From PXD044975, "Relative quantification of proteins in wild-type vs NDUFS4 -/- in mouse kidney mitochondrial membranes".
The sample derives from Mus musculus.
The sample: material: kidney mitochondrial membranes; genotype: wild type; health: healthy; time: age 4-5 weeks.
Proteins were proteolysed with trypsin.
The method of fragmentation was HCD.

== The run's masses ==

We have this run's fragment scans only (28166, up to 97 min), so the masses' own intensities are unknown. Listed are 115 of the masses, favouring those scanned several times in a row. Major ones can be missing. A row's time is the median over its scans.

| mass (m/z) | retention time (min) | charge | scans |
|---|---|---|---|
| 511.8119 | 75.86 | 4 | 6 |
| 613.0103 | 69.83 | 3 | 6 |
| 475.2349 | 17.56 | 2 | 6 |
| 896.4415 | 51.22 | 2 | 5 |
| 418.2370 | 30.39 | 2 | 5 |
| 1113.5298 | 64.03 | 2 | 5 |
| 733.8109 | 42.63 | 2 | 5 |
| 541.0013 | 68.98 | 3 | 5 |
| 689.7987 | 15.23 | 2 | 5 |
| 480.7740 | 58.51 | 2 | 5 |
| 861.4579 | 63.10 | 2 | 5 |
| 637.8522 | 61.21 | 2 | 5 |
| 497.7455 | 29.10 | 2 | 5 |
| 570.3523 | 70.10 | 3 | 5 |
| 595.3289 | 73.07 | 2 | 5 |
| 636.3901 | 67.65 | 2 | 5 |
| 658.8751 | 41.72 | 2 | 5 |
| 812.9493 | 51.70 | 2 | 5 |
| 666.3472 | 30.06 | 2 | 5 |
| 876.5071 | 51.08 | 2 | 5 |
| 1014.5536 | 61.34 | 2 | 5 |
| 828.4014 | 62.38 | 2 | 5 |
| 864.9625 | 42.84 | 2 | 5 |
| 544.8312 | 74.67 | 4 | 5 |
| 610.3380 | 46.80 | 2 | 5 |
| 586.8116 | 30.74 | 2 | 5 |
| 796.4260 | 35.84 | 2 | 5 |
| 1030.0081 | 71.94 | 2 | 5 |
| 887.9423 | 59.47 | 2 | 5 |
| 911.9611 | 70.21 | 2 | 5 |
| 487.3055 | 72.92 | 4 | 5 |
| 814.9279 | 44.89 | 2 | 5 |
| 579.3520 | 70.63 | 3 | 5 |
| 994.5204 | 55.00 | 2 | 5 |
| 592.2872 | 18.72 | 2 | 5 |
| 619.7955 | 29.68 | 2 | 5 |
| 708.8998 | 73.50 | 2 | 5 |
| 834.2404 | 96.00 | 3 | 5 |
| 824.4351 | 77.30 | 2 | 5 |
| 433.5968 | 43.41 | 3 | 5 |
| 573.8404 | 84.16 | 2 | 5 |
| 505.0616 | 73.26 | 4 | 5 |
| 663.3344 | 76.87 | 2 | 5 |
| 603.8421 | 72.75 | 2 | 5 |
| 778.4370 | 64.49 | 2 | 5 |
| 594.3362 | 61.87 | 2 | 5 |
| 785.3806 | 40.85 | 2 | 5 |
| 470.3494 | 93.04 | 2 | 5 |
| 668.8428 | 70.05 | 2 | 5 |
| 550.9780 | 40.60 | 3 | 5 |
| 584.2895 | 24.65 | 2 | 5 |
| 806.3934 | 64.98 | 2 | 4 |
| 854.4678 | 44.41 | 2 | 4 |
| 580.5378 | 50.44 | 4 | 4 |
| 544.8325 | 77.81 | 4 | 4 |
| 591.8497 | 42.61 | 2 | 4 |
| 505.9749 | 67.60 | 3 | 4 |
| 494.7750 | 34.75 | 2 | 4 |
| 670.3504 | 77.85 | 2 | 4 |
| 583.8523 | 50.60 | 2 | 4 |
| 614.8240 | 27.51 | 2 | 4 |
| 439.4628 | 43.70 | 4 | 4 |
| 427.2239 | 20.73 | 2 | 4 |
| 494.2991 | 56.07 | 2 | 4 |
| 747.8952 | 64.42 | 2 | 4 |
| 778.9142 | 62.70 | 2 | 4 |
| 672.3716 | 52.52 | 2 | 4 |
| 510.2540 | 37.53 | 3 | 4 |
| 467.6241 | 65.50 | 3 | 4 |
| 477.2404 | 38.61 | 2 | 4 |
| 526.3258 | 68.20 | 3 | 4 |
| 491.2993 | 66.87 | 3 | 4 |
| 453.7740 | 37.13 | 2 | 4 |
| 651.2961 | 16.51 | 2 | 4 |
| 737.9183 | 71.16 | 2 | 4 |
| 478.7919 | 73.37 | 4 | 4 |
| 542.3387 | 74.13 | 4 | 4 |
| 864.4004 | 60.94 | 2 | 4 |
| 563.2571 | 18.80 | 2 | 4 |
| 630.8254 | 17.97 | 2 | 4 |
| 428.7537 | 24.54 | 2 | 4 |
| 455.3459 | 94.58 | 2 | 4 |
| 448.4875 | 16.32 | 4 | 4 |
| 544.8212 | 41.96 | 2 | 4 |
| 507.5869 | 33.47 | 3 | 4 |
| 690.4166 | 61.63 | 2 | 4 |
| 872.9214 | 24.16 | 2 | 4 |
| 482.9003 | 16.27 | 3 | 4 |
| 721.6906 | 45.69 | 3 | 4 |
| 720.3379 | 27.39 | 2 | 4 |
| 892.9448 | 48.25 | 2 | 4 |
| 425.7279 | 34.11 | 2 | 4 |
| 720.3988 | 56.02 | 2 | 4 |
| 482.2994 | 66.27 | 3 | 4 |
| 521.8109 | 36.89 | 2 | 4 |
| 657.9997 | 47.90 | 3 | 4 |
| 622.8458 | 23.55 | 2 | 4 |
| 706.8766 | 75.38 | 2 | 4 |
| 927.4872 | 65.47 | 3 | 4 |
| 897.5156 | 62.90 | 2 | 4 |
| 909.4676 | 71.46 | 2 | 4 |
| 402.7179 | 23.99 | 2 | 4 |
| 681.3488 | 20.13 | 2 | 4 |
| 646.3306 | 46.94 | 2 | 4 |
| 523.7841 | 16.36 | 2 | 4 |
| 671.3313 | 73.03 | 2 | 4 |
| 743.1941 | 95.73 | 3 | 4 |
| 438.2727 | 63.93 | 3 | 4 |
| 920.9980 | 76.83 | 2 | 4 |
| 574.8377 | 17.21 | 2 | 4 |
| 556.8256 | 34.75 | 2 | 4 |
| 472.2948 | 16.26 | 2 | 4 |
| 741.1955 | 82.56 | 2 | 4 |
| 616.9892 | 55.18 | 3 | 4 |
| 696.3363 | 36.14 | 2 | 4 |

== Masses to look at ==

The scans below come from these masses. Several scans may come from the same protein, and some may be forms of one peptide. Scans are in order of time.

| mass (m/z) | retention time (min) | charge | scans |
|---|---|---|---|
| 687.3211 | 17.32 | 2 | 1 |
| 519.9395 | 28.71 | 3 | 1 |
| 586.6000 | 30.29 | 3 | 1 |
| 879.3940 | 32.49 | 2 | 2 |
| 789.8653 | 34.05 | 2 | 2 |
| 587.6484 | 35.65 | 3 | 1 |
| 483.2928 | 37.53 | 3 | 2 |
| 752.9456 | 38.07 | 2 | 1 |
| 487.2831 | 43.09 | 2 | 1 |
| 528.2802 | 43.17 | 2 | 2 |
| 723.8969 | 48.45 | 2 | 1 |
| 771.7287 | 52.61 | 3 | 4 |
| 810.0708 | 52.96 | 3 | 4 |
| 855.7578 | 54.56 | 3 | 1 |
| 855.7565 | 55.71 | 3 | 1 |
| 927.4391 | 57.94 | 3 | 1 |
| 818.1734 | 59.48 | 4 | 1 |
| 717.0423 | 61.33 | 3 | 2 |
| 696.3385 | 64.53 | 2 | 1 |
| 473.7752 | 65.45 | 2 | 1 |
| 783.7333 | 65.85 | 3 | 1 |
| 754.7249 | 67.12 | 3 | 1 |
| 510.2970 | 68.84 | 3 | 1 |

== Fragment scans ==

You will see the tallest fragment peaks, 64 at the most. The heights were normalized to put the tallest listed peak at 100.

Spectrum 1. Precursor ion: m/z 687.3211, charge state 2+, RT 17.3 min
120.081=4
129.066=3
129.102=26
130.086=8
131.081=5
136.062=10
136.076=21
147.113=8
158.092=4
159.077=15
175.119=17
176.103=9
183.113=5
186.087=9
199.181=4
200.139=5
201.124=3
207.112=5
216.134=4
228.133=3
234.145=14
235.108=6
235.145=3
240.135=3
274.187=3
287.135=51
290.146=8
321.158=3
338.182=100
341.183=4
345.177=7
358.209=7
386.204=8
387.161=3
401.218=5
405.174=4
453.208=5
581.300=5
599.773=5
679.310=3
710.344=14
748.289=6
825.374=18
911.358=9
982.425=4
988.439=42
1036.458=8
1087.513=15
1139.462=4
Matched peaks: 175.119 (y1+); 338.182 (y2+); 453.208 (y3+); 581.300 (y4+); 710.344 (y5+); 825.374 (y6+); 988.439 (y7+); 1087.513 (y8+); 159.077 (b2+); 287.135 (b3+); 386.204 (b4+); 1036.458 (b9+); 158.092 (y1-NH3+); 321.158 (y2-NH3+); 599.773 (y9-NH3++); 131.081 (a2+); 358.209 (a4+); 186.087 (internal-GQ); 200.139 (internal-QV-CO); 228.133 (internal-QV); 136.076 (Y immonium)
Possible peptides: {"TGQVYDEKDYR": "99%"}
Protein: NADH dehydrogenase [ubiquinone] iron-sulfur protein 6, mitochondrial (Ndufs6, P52503)

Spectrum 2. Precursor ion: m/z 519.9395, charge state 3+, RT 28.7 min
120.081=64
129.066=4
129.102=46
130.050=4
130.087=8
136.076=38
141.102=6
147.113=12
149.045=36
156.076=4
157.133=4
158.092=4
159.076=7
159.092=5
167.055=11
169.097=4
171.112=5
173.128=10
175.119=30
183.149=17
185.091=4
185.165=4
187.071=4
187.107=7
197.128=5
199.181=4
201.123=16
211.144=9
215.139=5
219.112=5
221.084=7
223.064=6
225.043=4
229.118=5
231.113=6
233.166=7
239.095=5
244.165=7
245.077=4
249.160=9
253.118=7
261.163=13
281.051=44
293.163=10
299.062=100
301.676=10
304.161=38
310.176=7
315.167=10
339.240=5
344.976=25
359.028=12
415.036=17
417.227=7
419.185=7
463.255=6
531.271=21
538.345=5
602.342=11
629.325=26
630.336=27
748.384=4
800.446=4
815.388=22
Matched peaks: 175.119 (y1+); 304.161 (y2+); 419.185 (y3+); 629.325 (y5+); 315.167 (y5++); 815.388 (y7+); 417.227 (b3+); 531.271 (b4+); 630.336 (b5+); 800.446 (b7+); 158.092 (y1-NH3+); 602.342 (a5+)
Possible peptides: {"RIM(ox)NVIGEPIDER": "99%"}
Protein: ATP synthase F(1) complex catalytic subunit beta, mitochondrial (Atp5f1b, P56480)

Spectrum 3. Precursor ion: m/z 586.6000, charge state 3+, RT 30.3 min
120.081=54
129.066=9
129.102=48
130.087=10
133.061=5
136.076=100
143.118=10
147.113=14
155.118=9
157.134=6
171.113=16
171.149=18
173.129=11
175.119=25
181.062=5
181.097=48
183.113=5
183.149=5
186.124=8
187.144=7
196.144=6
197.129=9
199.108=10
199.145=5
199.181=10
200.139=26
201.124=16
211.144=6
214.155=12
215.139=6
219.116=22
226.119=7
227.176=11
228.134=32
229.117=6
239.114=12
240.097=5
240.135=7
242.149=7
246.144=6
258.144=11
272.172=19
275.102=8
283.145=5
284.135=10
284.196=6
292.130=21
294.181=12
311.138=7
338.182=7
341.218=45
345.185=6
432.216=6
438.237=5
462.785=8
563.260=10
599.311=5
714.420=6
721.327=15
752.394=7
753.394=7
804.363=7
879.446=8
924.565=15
Matched peaks: 175.119 (y1+); 432.216 (y3+); 563.260 (y4+); 721.327 (y6+); 292.130 (b2+); 804.363 (y7-CH4SO+); 275.102 (b2-NH3+); 136.076 (Y immonium)
Possible peptides: {"YQPTLATDM(ox)GTMQER": "75%", "none of these": "25%"}
Protein: ATP synthase F(1) complex catalytic subunit beta, mitochondrial (Atp5f1b, P56480), if the peptide is right

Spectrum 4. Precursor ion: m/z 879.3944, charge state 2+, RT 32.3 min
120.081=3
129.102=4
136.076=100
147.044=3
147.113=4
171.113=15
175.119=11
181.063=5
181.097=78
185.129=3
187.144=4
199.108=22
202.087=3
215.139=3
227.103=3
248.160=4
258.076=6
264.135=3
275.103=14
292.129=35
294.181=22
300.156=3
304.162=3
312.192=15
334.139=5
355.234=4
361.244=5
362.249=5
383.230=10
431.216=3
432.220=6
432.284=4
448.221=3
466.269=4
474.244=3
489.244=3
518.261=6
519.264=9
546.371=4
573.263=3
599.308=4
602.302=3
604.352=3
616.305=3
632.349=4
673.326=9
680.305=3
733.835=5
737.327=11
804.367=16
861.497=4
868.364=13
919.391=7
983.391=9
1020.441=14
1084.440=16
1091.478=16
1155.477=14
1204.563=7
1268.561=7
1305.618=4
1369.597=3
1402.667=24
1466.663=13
Matched peaks: 175.119 (y1+); 304.162 (y2+); 432.220 (y3+); 680.305 (y5+); 737.327 (y6+); 868.364 (y7+); 983.391 (y8+); 1084.440 (y9+); 1155.477 (y10+); 1268.561 (y11+); 1369.597 (y12+); 1466.663 (y13+); 733.835 (y13++); 292.129 (b2+); 616.305 (y5-CH4SO+); 673.326 (y6-CH4SO+); 804.367 (y7-CH4SO+); 919.391 (y8-CH4SO+); 1020.441 (y9-CH4SO+); 1091.478 (y10-CH4SO+); 1204.563 (y11-CH4SO+); 1305.618 (y12-CH4SO+); 1402.667 (y13-CH4SO+); 275.103 (b2-NH3+); 264.135 (a2+); 171.113 (internal-PT-CO); 181.097 (internal-PT-H2O); 185.129 (internal-LA); 187.144 (internal-TL-CO); 199.108 (internal-PT); 215.139 (internal-TL); 294.181 (internal-PTL-H2O); 312.192 (internal-PTL); 383.230 (internal-PTLA); 599.308 (internal-PTLATD); 136.076 (Y immonium)
Possible peptides: {"YQPTLATDMGTM(ox)QER": "99%"}
Protein: ATP synthase F(1) complex catalytic subunit beta, mitochondrial (Atp5f1b, P56480)

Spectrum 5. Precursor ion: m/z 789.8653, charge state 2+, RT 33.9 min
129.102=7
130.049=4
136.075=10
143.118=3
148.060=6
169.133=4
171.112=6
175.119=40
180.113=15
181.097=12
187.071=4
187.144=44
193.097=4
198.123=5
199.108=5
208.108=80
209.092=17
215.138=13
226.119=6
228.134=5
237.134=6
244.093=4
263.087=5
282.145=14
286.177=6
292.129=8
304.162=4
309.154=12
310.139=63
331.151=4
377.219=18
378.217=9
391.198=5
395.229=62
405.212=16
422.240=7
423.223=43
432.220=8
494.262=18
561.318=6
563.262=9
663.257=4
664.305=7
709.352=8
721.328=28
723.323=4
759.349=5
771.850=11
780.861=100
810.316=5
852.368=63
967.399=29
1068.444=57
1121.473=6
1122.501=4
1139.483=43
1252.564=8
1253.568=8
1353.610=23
Compared with scan 4, this peptide measures about 179.06 Da lighter. The peaks in common include that scan's y1+, y2+ and y3+.
Matched peaks: 175.119 (y1+); 304.162 (y2+); 432.220 (y3+); 563.262 (y4+); 664.305 (y5+); 721.328 (y6+); 852.368 (y7+); 967.399 (y8+); 1068.444 (y9+); 1139.483 (y10+); 1252.564 (y11+); 1353.610 (y12+); 226.119 (b2+); 1121.473 (y10-H2O+); 208.108 (b2-H2O+); 209.092 (b2-NH3+); 309.154 (b3-H2O+); 310.139 (b3-NH3+); 422.240 (b4-H2O+); 423.223 (b4-NH3+); 494.262 (b5-NH3+); 709.352 (b7-H2O+); 198.123 (a2+); 780.861 (p-H2O++); 171.112 (internal-PT-CO); 181.097 (internal-PT-H2O); 187.144 (internal-TL-CO); 199.108 (internal-PT); 215.138 (internal-TL); 286.177 (internal-TLA); 1253.568 (y11+ M+1)
Possible peptides: {"QPTLATDMGTMQER": "99%"}
Protein: ATP synthase F(1) complex catalytic subunit beta, mitochondrial (Atp5f1b, P56480)

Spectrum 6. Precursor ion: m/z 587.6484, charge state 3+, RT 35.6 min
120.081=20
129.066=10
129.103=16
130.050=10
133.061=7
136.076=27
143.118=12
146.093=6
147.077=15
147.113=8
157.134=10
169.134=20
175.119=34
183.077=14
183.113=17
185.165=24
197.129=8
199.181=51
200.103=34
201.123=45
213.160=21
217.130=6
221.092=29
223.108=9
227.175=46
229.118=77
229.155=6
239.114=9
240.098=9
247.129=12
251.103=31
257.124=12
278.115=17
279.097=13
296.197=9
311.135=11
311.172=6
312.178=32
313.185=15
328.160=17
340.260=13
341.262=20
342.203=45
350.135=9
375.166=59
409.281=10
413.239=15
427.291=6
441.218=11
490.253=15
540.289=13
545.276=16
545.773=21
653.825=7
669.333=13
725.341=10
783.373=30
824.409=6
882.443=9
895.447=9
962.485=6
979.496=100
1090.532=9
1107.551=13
Matched peaks: 175.119 (y1+); 312.178 (y2+); 441.218 (y3+); 540.289 (y4+); 669.333 (y5+); 783.373 (y6+); 882.443 (y7+); 979.496 (y8+); 490.253 (y8++); 1107.551 (y9+); 653.825 (y11++); 229.118 (b2+); 342.203 (b3+); 1090.532 (y9-NH3+); 545.276 (y9-H2O++); 545.773 (y9-NH3++); 201.123 (a2+); 311.172 (internal-PVN); 313.185 (internal-IAQ); 328.160 (internal-AQQ); 413.239 (internal-DLIA)
Possible peptides: {"IDLIAQQPVNEVEHR": "99%"}
Protein: NADH dehydrogenase [ubiquinone] iron-sulfur protein 6, mitochondrial (Ndufs6, P52503)

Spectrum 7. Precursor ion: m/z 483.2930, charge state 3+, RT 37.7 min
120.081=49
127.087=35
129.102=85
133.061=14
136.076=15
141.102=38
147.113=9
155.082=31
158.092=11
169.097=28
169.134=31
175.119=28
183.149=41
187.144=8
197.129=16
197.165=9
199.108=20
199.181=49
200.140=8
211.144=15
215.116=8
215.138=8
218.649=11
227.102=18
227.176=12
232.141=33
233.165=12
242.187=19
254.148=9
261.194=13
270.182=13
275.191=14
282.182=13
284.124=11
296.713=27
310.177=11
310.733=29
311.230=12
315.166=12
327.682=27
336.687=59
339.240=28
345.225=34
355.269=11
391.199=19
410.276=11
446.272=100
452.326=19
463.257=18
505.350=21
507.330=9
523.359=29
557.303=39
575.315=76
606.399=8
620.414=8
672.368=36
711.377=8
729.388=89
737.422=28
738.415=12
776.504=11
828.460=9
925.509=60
Matched peaks: 175.119 (y1+); 232.141 (y2+); 345.225 (y3+); 446.272 (y4+); 575.315 (y5+); 672.368 (y6+); 336.687 (y6++); 729.388 (y7+); 828.460 (y8+); 925.509 (y9+); 463.257 (y9++); 169.097 (b2+); 282.182 (b3+); 410.276 (b4+); 523.359 (b5+); 620.414 (b6+); 776.504 (b8+); 158.092 (y1-NH3+); 215.116 (y2-NH3+); 557.303 (y5-H2O+); 327.682 (y6-H2O++); 711.377 (y7-H2O+); 197.129 (b4-NH3++); 505.350 (b5-H2O+); 141.102 (a2+); 127.087 (internal-GP-CO); 155.082 (internal-GP); 183.149 (internal-PI-CO); 187.144 (internal-TL-CO); 199.108 (internal-PE-CO); 211.144 (internal-PI); 215.138 (internal-TL); 227.102 (internal-PE); 242.187 (internal-IK); 254.148 (internal-PVG); 284.124 (internal-GPE); 339.240 (internal-PIK); 355.269 (internal-IKI); 452.326 (internal-PIKI)
Possible peptides: {"APIKIPVGPETLGR": "99%"}
Protein: ATP synthase F(1) complex catalytic subunit beta, mitochondrial (Atp5f1b, P56480)

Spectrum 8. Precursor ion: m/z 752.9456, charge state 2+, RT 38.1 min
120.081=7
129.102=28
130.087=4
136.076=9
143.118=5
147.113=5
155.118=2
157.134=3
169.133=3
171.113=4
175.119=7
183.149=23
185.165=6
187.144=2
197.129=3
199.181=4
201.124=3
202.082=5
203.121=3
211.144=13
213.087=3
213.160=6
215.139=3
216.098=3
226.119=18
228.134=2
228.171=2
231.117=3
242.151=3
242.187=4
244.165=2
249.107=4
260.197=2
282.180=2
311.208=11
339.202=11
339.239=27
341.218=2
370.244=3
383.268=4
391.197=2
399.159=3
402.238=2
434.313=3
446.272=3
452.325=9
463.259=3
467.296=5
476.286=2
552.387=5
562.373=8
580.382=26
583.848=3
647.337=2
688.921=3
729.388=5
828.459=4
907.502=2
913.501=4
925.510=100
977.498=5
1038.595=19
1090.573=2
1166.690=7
Compared with scan 7, the neutral mass is about 57.02 Da heavier. Shared peaks include that scan's y1+, y4+, y7+, y8+, y9+ and y9++. Shifted by that mass: scan 7's b2+ to 226.119 (b3+ here), b3+ to 339.202 (b4+ here), b4+ to 467.296 (b5+ here), b5+ to 580.382 (b6+ here).
Matched peaks: 175.119 (y1+); 446.272 (y4+); 729.388 (y7+); 828.459 (y8+); 925.510 (y9+); 463.259 (y9++); 1038.595 (y10+); 1166.690 (y11+); 583.848 (y11++); 688.921 (y13++); 226.119 (b3+); 339.202 (b4+); 467.296 (b5+); 580.382 (b6+); 907.502 (y9-H2O+); 562.373 (b6-H2O+); 311.208 (a4+); 552.387 (a6+); 143.118 (internal-LG-CO); 169.133 (internal-PV-CO); 171.113 (internal-LG); 183.149 (internal-PI-CO); 187.144 (internal-TL-CO); 197.129 (internal-PV); 211.144 (internal-PI); 215.139 (internal-TL); 242.187 (internal-IK); 282.180 (internal-API); 339.239 (internal-PIK); 452.325 (internal-PIKI)
Possible peptides: {"GAPIKIPVGPETLGR": "99%"}
Protein: ATP synthase F(1) complex catalytic subunit beta, mitochondrial (Atp5f1b, P56480)

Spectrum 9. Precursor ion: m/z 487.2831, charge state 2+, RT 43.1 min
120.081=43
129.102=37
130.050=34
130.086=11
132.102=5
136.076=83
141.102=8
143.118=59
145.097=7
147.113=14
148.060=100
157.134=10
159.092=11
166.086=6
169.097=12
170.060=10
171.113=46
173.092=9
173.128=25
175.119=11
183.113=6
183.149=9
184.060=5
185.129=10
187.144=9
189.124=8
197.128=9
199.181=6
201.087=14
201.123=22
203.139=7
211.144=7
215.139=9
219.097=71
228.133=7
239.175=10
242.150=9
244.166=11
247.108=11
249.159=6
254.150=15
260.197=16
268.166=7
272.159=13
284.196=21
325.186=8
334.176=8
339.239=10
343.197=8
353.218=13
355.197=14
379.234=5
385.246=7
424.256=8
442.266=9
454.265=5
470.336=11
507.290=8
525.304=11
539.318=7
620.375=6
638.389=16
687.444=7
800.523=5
Matched peaks: 148.060 (y1+); 219.097 (y2+); 171.113 (b2+); 284.196 (b3+); 385.246 (b4+); 442.266 (b5+); 130.050 (y1-H2O+); 201.087 (y2-H2O+); 424.256 (b5-H2O+); 638.389 (b7-H2O+); 143.118 (a2+); 254.150 (internal-LTG-H2O); 272.159 (internal-LTG); 343.197 (internal-ALTG)
Possible peptides: {"VALTGLTVAE": "99%"}
Protein: ATP synthase F(1) complex catalytic subunit beta, mitochondrial (Atp5f1b, P56480)

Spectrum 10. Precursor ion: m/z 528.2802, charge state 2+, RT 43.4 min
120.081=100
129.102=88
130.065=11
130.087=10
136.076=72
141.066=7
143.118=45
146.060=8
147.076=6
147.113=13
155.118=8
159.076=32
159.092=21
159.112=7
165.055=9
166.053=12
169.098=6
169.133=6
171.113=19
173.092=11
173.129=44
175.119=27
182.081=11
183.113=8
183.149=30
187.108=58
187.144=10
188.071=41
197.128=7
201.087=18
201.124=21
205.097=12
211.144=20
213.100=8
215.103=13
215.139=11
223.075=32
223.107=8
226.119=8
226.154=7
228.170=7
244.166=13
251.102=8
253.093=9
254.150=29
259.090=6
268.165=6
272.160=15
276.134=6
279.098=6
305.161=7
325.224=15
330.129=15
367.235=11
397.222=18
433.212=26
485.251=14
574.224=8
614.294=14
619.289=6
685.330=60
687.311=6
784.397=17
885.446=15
Matched peaks: 175.119 (y1+); 485.251 (y3+); 614.294 (y4+); 685.330 (y5+); 784.397 (y6+); 885.446 (y7+); 171.113 (b2+); 272.160 (b3+); 305.161 (y2-NH3+); 254.150 (b3-H2O+); 143.118 (a2+); 244.166 (a3+); 120.081 (F immonium); 136.076 (Y immonium)
Possible peptides: {"GLTVAEYFR": "99%"}
Protein: ATP synthase F(1) complex catalytic subunit beta, mitochondrial (Atp5f1b, P56480)

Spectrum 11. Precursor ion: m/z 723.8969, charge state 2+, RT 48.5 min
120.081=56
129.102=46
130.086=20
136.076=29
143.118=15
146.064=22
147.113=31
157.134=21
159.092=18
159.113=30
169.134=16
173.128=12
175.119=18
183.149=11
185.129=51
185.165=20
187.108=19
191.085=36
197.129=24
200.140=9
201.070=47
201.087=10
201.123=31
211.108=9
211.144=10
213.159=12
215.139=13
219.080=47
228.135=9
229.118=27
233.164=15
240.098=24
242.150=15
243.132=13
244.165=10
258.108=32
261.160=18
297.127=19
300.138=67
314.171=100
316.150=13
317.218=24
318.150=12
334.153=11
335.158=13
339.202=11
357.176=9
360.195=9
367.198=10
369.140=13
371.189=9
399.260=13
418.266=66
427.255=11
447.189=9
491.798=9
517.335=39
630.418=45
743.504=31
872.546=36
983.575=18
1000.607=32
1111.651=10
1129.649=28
Matched peaks: 147.113 (y1+); 317.218 (y3+); 418.266 (y4+); 517.335 (y5+); 630.418 (y6+); 743.504 (y7+); 872.546 (y8+); 1000.607 (y9+); 1129.649 (y10+); 219.080 (b2+); 318.150 (b3+); 447.189 (b4+); 129.102 (y1-H2O+); 130.086 (y1-NH3+); 983.575 (y9-NH3+); 491.798 (y9-H2O++); 201.070 (b2-H2O+); 300.138 (b3-H2O+); 191.085 (a2+); 159.113 (internal-SV-CO); 173.128 (internal-VT-CO); 185.165 (internal-LV-CO); 187.108 (internal-SV); 201.123 (internal-VT); 211.108 (internal-VE-H2O); 213.159 (internal-LV); 215.139 (internal-EI-CO); 229.118 (internal-VE); 240.098 (internal-EQ-H2O); 243.132 (internal-EI); 258.108 (internal-EQ); 316.150 (internal-SVE); 357.176 (internal-VEQ)
Possible peptides: {"MSVEQEILVTGIK": "99%"}
Protein: ATP synthase F(1) complex catalytic subunit beta, mitochondrial (Atp5f1b, P56480)

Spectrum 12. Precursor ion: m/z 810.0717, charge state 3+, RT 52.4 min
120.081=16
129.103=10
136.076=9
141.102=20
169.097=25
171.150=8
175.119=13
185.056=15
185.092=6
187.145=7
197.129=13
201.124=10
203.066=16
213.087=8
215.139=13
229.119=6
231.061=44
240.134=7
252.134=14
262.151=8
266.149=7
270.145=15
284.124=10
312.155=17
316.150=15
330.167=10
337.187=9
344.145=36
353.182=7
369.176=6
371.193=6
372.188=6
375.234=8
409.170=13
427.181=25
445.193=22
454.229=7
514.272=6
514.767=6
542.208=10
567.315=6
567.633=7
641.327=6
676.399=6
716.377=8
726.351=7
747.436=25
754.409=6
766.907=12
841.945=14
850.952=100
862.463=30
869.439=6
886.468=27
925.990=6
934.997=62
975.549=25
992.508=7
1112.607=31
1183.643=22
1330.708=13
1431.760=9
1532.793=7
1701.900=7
Matched peaks: 175.119 (y1+); 262.151 (y2+); 375.234 (y3+); 676.399 (y6+); 747.436 (y7+); 862.463 (y8+); 975.549 (y9+); 1112.607 (y10+); 1183.643 (y11+); 1330.708 (y12+); 1431.760 (y13+); 716.377 (y13++); 1532.793 (y14+); 766.907 (y14++); 850.952 (y16++); 886.468 (y17++); 934.997 (y18++); 992.508 (y19++); 231.061 (b2+); 344.145 (b3+); 445.193 (b4+); 841.945 (y16-H2O++); 925.990 (y18-H2O++); 427.181 (b4-H2O+); 542.208 (b5-H2O+); 203.066 (a2+); 316.150 (a3+); 141.102 (internal-PA-CO); 169.097 (internal-PA); 185.092 (internal-DP-CO); 187.145 (internal-LT-CO); 197.129 (internal-LT-H2O); 201.124 (internal-TV); 213.087 (internal-DP); 215.139 (internal-LT); 229.119 (internal-DL); 240.134 (internal-APA); 252.134 (internal-PAT-H2O); 266.149 (internal-PAP); 270.145 (internal-PAT); 284.124 (internal-DPA); 312.155 (internal-DLT-H2O); 330.167 (internal-DLT); 337.187 (internal-PAPA); 371.193 (internal-PATT); 120.081 (F immonium)
Possible peptides: {"DDLTDPAPATTFAHLDATTVLSR": "99%"}
Protein: ATP synthase F(1) complex catalytic subunit beta, mitochondrial (Atp5f1b, P56480)

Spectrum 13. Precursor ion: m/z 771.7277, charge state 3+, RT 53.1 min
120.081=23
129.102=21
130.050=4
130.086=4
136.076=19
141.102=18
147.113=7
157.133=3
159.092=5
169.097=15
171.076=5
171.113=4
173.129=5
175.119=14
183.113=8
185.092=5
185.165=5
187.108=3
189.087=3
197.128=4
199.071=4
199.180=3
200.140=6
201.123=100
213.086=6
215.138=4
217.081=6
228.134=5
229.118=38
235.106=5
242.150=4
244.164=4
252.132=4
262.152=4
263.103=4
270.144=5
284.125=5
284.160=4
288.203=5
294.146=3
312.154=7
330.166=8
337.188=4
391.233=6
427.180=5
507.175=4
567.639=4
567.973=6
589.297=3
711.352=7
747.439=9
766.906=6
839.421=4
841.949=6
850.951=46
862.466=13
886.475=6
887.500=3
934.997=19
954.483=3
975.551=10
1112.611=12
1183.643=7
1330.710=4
Compared with scan 12, this peptide measures about 115.03 Da lighter. Shared peaks include scan 12's y9+, y10+, y11+, y12+, y14++, y16++, y17++ and y18++. Moved by the same mass: that scan's b3+ to 229.118 (b2+ here), b4+ to 330.166 (b3+ here).
Matched peaks: 175.119 (y1+); 262.152 (y2+); 747.439 (y7+); 862.466 (y8+); 975.551 (y9+); 1112.611 (y10+); 1183.643 (y11+); 1330.710 (y12+); 766.906 (y14++); 850.951 (y16++); 886.475 (y17++); 934.997 (y18++); 229.118 (b2+); 330.166 (b3+); 841.949 (y16-H2O++); 312.154 (b3-H2O+); 427.180 (b4-H2O+); 201.123 (a2+); 141.102 (internal-PA-CO); 169.097 (internal-PA); 185.092 (internal-DP-CO); 189.087 (internal-TD-CO); 197.128 (internal-LT-H2O); 199.071 (internal-TD-H2O); 213.086 (internal-DP); 215.138 (internal-LT); 217.081 (internal-TD); 270.144 (internal-PAT); 284.125 (internal-DPA); 337.188 (internal-PAPA); 589.297 (internal-PATTFA); 120.081 (F immonium)
Possible peptides: {"DLTDPAPATTFAHLDATTVLSR": "99%"}
Protein: ATP synthase F(1) complex catalytic subunit beta, mitochondrial (Atp5f1b, P56480)

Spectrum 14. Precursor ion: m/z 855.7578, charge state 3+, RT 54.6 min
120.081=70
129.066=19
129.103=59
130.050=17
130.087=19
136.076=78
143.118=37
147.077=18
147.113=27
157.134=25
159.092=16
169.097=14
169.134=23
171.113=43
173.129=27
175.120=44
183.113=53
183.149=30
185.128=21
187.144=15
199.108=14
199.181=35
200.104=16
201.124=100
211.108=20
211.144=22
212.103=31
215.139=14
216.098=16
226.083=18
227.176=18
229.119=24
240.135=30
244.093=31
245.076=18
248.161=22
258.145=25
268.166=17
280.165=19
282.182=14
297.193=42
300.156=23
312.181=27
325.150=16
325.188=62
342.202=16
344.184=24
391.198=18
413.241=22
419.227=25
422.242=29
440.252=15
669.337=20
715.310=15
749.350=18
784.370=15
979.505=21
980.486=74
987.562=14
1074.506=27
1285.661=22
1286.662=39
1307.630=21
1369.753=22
Relative to scan 6, the neutral mass is about 804.33 Da heavier. Shared peaks include scan 6's y1+, y2+ and y5+.
Matched peaks: 175.120 (y1+); 312.181 (y2+); 669.337 (y5+); 784.370 (y6+); 980.486 (y8+); 1307.630 (y11+); 229.119 (b2+); 211.108 (b2-H2O+); 325.150 (b3-H2O+); 715.310 (b6-H2O+); 201.124 (a2+); 300.156 (internal-AID); 325.188 (internal-QPV); 342.202 (internal-IDL); 413.241 (internal-AIDL); 120.081 (F immonium)
Possible peptides: {"EVNENFAIDLIAQQPVN(deam)EVEHR": "90%"}
Protein: NADH dehydrogenase [ubiquinone] iron-sulfur protein 6, mitochondrial (Ndufs6, P52503)

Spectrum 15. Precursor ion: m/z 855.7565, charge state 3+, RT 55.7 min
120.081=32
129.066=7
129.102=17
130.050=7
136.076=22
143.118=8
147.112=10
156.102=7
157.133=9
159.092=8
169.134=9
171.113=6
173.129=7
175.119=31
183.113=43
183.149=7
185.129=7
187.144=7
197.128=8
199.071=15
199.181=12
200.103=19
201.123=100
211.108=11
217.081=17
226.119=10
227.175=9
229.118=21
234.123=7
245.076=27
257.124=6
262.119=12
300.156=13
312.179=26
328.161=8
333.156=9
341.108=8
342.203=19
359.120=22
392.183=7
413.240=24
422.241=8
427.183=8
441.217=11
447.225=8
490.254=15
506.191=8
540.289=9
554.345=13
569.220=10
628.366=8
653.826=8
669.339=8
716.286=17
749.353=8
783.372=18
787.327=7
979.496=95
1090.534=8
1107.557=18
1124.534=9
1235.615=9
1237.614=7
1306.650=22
The same precursor as scan 14. A modification may sit on another residue here, which would move the fragments between the two sites. Recurring here: that scan's b2+, y1+, y2+ and y5+.
Matched peaks: 175.119 (y1+); 312.179 (y2+); 441.217 (y3+); 540.289 (y4+); 669.339 (y5+); 783.372 (y6+); 392.183 (y6++); 979.496 (y8+); 490.254 (y8++); 1107.557 (y9+); 1235.615 (y10+); 1306.650 (y11+); 653.826 (y11++); 229.118 (b2+); 1090.534 (y9-NH3+); 211.108 (b2-H2O+); 569.220 (b5-H2O+); 716.286 (b6-H2O+); 787.327 (b7-H2O+); 201.123 (a2+); 157.133 (internal-AI-CO); 169.134 (internal-PV-CO); 185.129 (internal-AI); 197.128 (internal-PV); 199.181 (internal-LI-CO); 200.103 (internal-AQ); 217.081 (internal-N(deam)E-CO); 226.119 (internal-QP); 227.175 (internal-LI); 234.123 (internal-NF-CO); 245.076 (internal-N(deam)E); 257.124 (internal-QQ); 262.119 (internal-NF); 300.156 (internal-AID); 328.161 (internal-AQQ); 333.156 (internal-NFA); 341.108 (internal-N(deam)EN-H2O); 342.203 (internal-IDL); 359.120 (internal-N(deam)EN); 413.240 (internal-AIDL); 447.225 (internal-FAID); 506.191 (internal-N(deam)ENF); 120.081 (F immonium)
Possible peptides: {"EVN(deam)ENFAIDLIAQQPVNEVEHR": "50%", "EVNEN(deam)FAIDLIAQQPVNEVEHR": "45%"}
These differ only in where the modification sits.
Protein: NADH dehydrogenase [ubiquinone] iron-sulfur protein 6, mitochondrial (Ndufs6, P52503)

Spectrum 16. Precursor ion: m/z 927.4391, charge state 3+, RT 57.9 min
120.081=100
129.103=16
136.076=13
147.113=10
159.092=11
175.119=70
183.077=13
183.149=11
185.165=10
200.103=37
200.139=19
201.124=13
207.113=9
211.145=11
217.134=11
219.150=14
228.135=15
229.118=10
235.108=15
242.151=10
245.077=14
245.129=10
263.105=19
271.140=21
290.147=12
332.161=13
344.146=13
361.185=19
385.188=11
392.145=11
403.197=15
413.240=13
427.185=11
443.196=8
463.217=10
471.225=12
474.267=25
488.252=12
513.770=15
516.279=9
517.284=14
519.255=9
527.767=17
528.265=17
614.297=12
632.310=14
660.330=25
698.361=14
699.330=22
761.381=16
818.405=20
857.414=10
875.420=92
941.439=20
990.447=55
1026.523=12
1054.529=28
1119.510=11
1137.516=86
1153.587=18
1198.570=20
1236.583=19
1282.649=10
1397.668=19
Matched peaks: 175.119 (y1+); 290.147 (y2+); 361.185 (y3+); 474.267 (y4+); 660.330 (y6+); 761.381 (y7+); 818.405 (y8+); 875.420 (y9+); 990.447 (y10+); 1137.516 (y11+); 1236.583 (y12+); 200.103 (b2+); 271.140 (b3+); 941.439 (b9+); 471.225 (b9++); 1054.529 (b10+); 527.767 (b10++); 1153.587 (b11+); 1282.649 (b12+); 1397.668 (b13+); 699.330 (b13++); 857.414 (y9-H2O+); 1119.510 (y11-H2O+); 183.077 (b2-NH3+); 519.255 (b10-NH3++); 200.139 (internal-NL-CO); 201.124 (internal-LD-CO); 228.135 (internal-NL); 229.118 (internal-LD); 235.108 (internal-DF-CO); 245.077 (internal-ED); 263.105 (internal-DF); 344.146 (internal-VED); 392.145 (internal-EDF); 443.196 (internal-RDGN); 120.081 (F immonium); 528.265 (b10++ M+1)
Possible peptides: {"AQALDRDGNLVEDFVFDGGTGEIADR": "99%"}
Protein: L-2-hydroxyglutarate dehydrogenase, mitochondrial (L2hgdh, Q91YP0)

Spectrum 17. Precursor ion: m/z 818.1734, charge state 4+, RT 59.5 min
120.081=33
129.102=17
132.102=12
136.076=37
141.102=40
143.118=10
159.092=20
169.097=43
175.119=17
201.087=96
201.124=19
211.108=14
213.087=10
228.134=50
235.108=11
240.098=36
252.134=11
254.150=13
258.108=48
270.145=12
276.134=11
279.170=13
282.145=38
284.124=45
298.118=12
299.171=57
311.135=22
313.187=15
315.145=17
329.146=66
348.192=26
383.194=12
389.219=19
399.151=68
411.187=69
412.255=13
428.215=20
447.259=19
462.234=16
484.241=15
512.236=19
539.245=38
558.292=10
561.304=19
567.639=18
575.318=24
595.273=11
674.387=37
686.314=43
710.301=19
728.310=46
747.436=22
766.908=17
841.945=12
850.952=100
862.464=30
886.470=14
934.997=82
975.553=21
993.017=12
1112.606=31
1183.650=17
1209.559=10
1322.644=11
Compared with scan 12, the neutral mass is about 841.47 Da heavier. Recurring here: that scan's y8+, y9+, y10+, y11+, y14++, y16++, y17++ and y18++.
Matched peaks: 175.119 (y1+); 747.436 (y7+); 862.464 (y8+); 975.553 (y9+); 1112.606 (y10+); 1183.650 (y11+); 766.908 (y14++); 850.952 (y16++); 567.639 (y16+++); 886.470 (y17++); 934.997 (y18++); 228.134 (b2+); 299.171 (b3+); 412.255 (b4+); 575.318 (b5+); 674.387 (b6+); 279.170 (y5-H2O++); 841.945 (y16-H2O++); 211.108 (b2-NH3+); 282.145 (b3-NH3+); 558.292 (b5-NH3+); 252.134 (internal-PAT-H2O); 270.145 (internal-PAT); 284.124 (internal-PAD); 313.187 (internal-QAI); 348.192 (internal-AIY); 383.194 (internal-VPAD); 399.151 (internal-PADD); 447.259 (internal-AIYV); 512.236 (internal-PADDL); 120.081 (F immonium); 136.076 (Y immonium)
Possible peptides: {"VQAIYVPADDLTDPAPATTFAHLDATTVLSR": "99%"}
Protein: ATP synthase F(1) complex catalytic subunit beta, mitochondrial (Atp5f1b, P56480)

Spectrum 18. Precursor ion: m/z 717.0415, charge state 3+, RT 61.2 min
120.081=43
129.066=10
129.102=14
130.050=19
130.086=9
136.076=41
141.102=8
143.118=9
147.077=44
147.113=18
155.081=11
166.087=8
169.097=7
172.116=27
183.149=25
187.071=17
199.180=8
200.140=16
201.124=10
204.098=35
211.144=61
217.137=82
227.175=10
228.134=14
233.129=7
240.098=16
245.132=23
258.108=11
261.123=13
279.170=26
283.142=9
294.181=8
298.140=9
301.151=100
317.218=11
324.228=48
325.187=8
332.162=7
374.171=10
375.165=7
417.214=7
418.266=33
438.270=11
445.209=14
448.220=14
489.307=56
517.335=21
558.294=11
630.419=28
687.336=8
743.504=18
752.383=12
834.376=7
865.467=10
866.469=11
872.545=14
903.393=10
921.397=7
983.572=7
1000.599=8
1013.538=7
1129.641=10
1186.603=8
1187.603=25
Against scan 11, this peptide measures about 702.32 Da heavier. Recurring here: scan 11's y3+, y4+, y5+, y6+, y7+, y8+, y9+ and y10+. Moved by the same mass: scan 11's b2+ to 921.397 (b8+ here).
Matched peaks: 147.113 (y1+); 317.218 (y3+); 418.266 (y4+); 517.335 (y5+); 630.419 (y6+); 743.504 (y7+); 872.545 (y8+); 1000.599 (y9+); 1129.641 (y10+); 169.097 (b2+); 298.140 (b3+); 445.209 (b4+); 558.294 (b5+); 687.336 (b6+); 834.376 (b7+); 921.397 (b8+); 129.102 (y1-H2O+); 130.086 (y1-NH3+); 201.124 (y4-NH3++); 983.572 (y9-NH3+); 903.393 (b8-H2O+); 141.102 (a2+); 417.214 (a4+); 374.171 (internal-PEF); 120.081 (F immonium)
Possible peptides: {"APEFIEM(ox)SVEQEILVTGIK": "99%"}
Protein: ATP synthase F(1) complex catalytic subunit beta, mitochondrial (Atp5f1b, P56480)

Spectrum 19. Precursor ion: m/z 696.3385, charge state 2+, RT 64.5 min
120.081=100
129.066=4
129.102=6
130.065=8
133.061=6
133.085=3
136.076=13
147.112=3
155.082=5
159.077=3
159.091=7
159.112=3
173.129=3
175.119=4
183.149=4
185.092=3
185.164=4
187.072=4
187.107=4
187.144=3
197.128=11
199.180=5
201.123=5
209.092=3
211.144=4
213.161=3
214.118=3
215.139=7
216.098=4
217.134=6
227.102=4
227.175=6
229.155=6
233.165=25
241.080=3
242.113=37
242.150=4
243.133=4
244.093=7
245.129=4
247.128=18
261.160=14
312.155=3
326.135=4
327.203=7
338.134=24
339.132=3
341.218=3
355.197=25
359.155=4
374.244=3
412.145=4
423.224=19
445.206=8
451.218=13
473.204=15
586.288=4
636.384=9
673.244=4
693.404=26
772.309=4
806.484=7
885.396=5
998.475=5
Matched peaks: 247.128 (y2+); 244.093 (b2+); 673.244 (b6+); 772.309 (b7+); 885.396 (b8+); 998.475 (b9+); 412.145 (b4-H2O+); 216.098 (a2+); 374.244 (internal-LLF); 120.081 (F immonium)
Possible peptides: {"DQEGQDVLLFID": "75%", "none of these": "25%"}
Protein: ATP synthase F(1) complex catalytic subunit beta, mitochondrial (Atp5f1b, P56480), if the peptide is right

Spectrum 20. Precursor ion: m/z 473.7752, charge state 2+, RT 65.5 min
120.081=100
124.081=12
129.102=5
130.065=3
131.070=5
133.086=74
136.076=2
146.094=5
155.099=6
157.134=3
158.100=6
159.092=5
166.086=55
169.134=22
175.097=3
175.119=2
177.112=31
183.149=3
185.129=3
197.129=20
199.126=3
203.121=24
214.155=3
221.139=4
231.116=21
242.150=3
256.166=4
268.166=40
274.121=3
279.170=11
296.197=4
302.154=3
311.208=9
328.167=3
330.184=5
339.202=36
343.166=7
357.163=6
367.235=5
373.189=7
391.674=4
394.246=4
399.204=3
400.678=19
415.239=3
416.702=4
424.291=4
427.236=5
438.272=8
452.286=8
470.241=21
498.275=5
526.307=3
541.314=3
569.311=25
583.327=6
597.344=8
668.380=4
Matched peaks: 166.086 (y1+); 279.170 (y2+); 231.116 (b2+); 330.184 (b3+); 427.236 (b4+); 526.307 (b5+); 597.344 (b6+); 668.380 (b7+); 203.121 (a2+); 242.150 (internal-VAA); 256.166 (internal-AAL); 268.166 (internal-PVA); 296.197 (internal-VVP); 339.202 (internal-PVAA); 367.235 (internal-VPVA); 452.286 (internal-PVAAL); 120.081 (F immonium)
Possible peptides: {"MVVPVAALF": "99%"}
Protein: Protein transport protein Sec23A (Sec23a, Q01405)

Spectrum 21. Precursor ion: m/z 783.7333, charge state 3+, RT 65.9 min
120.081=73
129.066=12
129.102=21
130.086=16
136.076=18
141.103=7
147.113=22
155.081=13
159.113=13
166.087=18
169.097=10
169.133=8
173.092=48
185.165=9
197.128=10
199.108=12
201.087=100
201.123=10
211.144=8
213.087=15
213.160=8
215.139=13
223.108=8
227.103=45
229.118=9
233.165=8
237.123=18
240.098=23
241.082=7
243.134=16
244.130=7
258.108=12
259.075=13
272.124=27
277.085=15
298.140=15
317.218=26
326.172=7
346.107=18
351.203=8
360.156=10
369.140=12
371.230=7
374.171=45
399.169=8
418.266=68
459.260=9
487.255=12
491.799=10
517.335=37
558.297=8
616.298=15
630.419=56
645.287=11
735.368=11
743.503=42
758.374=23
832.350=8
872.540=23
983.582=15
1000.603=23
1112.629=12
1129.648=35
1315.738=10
Against scan 18, this peptide measures about 200.08 Da heavier. Shared peaks include that scan's y3+, y4+, y5+, y6+, y7+, y8+, y9+ and y10+. Moved by the same mass: scan 18's b4+ to 645.287 (b6+ here), b5+ to 758.374 (b7+ here).
Matched peaks: 147.113 (y1+); 317.218 (y3+); 159.113 (y3++); 418.266 (y4+); 517.335 (y5+); 630.419 (y6+); 743.503 (y7+); 872.540 (y8+); 1000.603 (y9+); 1129.648 (y10+); 1315.738 (y12+); 201.087 (b2+); 272.124 (b3+); 645.287 (b6+); 758.374 (b7+); 129.102 (y1-H2O+); 130.086 (y1-NH3+); 201.123 (y4-NH3++); 983.582 (y9-NH3+); 491.799 (y9-H2O++); 1112.629 (y10-NH3+); 173.092 (a2+); 244.130 (a3+); 141.103 (internal-AP-CO); 169.097 (internal-AP); 185.165 (internal-LV-CO); 199.108 (internal-PE-CO); 213.160 (internal-LV); 215.139 (internal-IE-CO); 227.103 (internal-PE); 229.118 (internal-VE); 240.098 (internal-EQ-H2O); 243.134 (internal-IE); 258.108 (internal-EQ); 259.075 (internal-EM(ox)-H2O); 277.085 (internal-EM(ox)); 298.140 (internal-EAP); 371.230 (internal-LVTG); 374.171 (internal-PEF); 487.255 (internal-PEFI); 616.298 (internal-PEFIE); 120.081 (F immonium)
Possible peptides: {"AEAPEFIEM(ox)SVEQEILVTGIK": "99%"}
Protein: ATP synthase F(1) complex catalytic subunit beta, mitochondrial (Atp5f1b, P56480)

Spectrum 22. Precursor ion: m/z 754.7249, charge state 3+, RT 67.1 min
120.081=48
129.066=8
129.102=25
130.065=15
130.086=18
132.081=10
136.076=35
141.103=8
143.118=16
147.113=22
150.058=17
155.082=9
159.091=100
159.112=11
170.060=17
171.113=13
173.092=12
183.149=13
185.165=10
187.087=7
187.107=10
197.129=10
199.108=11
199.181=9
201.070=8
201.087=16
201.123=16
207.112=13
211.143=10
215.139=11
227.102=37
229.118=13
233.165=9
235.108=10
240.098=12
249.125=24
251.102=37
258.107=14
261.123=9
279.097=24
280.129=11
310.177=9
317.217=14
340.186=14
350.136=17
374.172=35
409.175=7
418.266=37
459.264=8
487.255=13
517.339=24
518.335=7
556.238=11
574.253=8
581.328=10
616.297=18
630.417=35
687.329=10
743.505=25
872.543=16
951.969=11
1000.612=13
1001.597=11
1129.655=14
Compared with scan 11, the neutral mass is about 815.37 Da heavier. Recurring here: that scan's y3+, y4+, y5+, y6+, y7+, y8+, y9+ and y10+.
Matched peaks: 147.113 (y1+); 317.217 (y3+); 159.112 (y3++); 418.266 (y4+); 517.339 (y5+); 630.417 (y6+); 743.505 (y7+); 872.543 (y8+); 1000.612 (y9+); 1129.655 (y10+); 201.087 (b2+); 574.253 (b5+); 687.329 (b6+); 129.102 (y1-H2O+); 130.086 (y1-NH3+); 201.123 (y4-NH3++); 280.129 (b3-H2O+); 409.175 (b4-H2O+); 556.238 (b5-H2O+); 173.092 (a2+); 374.172 (internal-PEF); 487.255 (internal-PEFI); 616.297 (internal-PEFIE); 120.081 (F immonium)
Possible peptides: {"EAPEFIEMSVEQEILVTGIK": "99%"}
Protein: ATP synthase F(1) complex catalytic subunit beta, mitochondrial (Atp5f1b, P56480)

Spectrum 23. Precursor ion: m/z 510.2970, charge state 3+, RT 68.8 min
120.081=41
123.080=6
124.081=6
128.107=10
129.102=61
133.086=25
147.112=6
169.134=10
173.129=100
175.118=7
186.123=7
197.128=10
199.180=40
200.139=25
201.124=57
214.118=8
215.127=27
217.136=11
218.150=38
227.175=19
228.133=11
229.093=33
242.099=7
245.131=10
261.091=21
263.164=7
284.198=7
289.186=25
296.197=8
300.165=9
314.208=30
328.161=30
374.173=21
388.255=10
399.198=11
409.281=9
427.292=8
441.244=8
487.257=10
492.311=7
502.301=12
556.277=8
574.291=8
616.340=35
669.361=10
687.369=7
Matched peaks: 218.150 (y2+); 289.186 (y3+); 388.255 (y4+); 502.301 (y5+); 616.340 (y6+); 201.124 (b2+); 314.208 (b3+); 427.292 (b4+); 687.369 (b6+); 200.139 (y2-H2O+); 300.165 (y6-NH3++); 296.197 (b3-H2O+); 409.281 (b4-H2O+); 669.361 (b6-H2O+); 173.129 (a2+); 186.123 (internal-NV-CO); 199.180 (internal-LI-CO); 214.118 (internal-NV); 217.136 (internal-IM-CO); 227.175 (internal-LI); 228.133 (internal-IN); 229.093 (internal-NN); 245.131 (internal-IM); 261.091 (internal-ME); 328.161 (internal-NNV); 374.173 (internal-IME); 399.198 (internal-NNVA); 441.244 (internal-INNV); 487.257 (internal-LIME)
Possible peptides: {"TVLIMELINNVAKA": "99%"}
Protein: ATP synthase F(1) complex catalytic subunit beta, mitochondrial (Atp5f1b, P56480)

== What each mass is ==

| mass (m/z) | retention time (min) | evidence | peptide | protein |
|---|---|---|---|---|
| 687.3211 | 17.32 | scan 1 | TGQVYDEKDYR | Ndufs6 |
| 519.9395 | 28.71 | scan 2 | RIM(ox)NVIGEPIDER | Atp5f1b |
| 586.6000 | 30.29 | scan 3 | YQPTLATDM(ox)GTMQER (uncertain) | Atp5f1b, if the peptide is right |
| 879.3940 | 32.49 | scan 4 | YQPTLATDMGTM(ox)QER | Atp5f1b |
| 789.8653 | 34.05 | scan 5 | QPTLATDMGTMQER | Atp5f1b |
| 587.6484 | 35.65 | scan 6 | IDLIAQQPVNEVEHR | Ndufs6 |
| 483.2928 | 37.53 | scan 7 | APIKIPVGPETLGR | Atp5f1b |
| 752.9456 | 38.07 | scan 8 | GAPIKIPVGPETLGR | Atp5f1b |
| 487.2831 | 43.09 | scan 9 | VALTGLTVAE | Atp5f1b |
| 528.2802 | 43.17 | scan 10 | GLTVAEYFR | Atp5f1b |
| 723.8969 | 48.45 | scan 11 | MSVEQEILVTGIK | Atp5f1b |
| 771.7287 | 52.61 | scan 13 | DLTDPAPATTFAHLDATTVLSR | Atp5f1b |
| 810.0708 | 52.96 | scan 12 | DDLTDPAPATTFAHLDATTVLSR | Atp5f1b |
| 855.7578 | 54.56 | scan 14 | EVNENFAIDLIAQQPVN(deam)EVEHR | Ndufs6 |
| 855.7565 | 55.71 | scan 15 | EVN(deam)ENFAIDLIAQQPVNEVEHR (site uncertain) | Ndufs6 |
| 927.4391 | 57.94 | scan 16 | AQALDRDGNLVEDFVFDGGTGEIADR | L2hgdh |
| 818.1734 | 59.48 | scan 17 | VQAIYVPADDLTDPAPATTFAHLDATTVLSR | Atp5f1b |
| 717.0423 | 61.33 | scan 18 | APEFIEM(ox)SVEQEILVTGIK | Atp5f1b |
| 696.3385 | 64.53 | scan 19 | DQEGQDVLLFID (uncertain) | Atp5f1b, if the peptide is right |
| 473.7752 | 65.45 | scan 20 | MVVPVAALF | Sec23a |
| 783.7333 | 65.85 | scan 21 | AEAPEFIEM(ox)SVEQEILVTGIK | Atp5f1b |
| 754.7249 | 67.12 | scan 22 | EAPEFIEMSVEQEILVTGIK | Atp5f1b |
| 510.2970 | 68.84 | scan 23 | TVLIMELINNVAKA | Atp5f1b |

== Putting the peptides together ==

- Scans 1, 6, 14 and 15: 3 peptides of NADH dehydrogenase [ubiquinone] iron-sulfur protein 6, mitochondrial (Ndufs6, P52503). These scans cover residues 34-44 and 54-75 of its 116 residues.
- Scans 2, 4, 5, 7, 8, 9, 10, 11, 12, 13, 17, 18, 21, 22 and 23: 15 peptides of ATP synthase F(1) complex catalytic subunit beta, mitochondrial (Atp5f1b, P56480). These scans cover residues 129-155, 168-188, 213-226, 282-294, 331-345 and 357-387 of its 529 residues. Scans 3 and 19 may belong here too.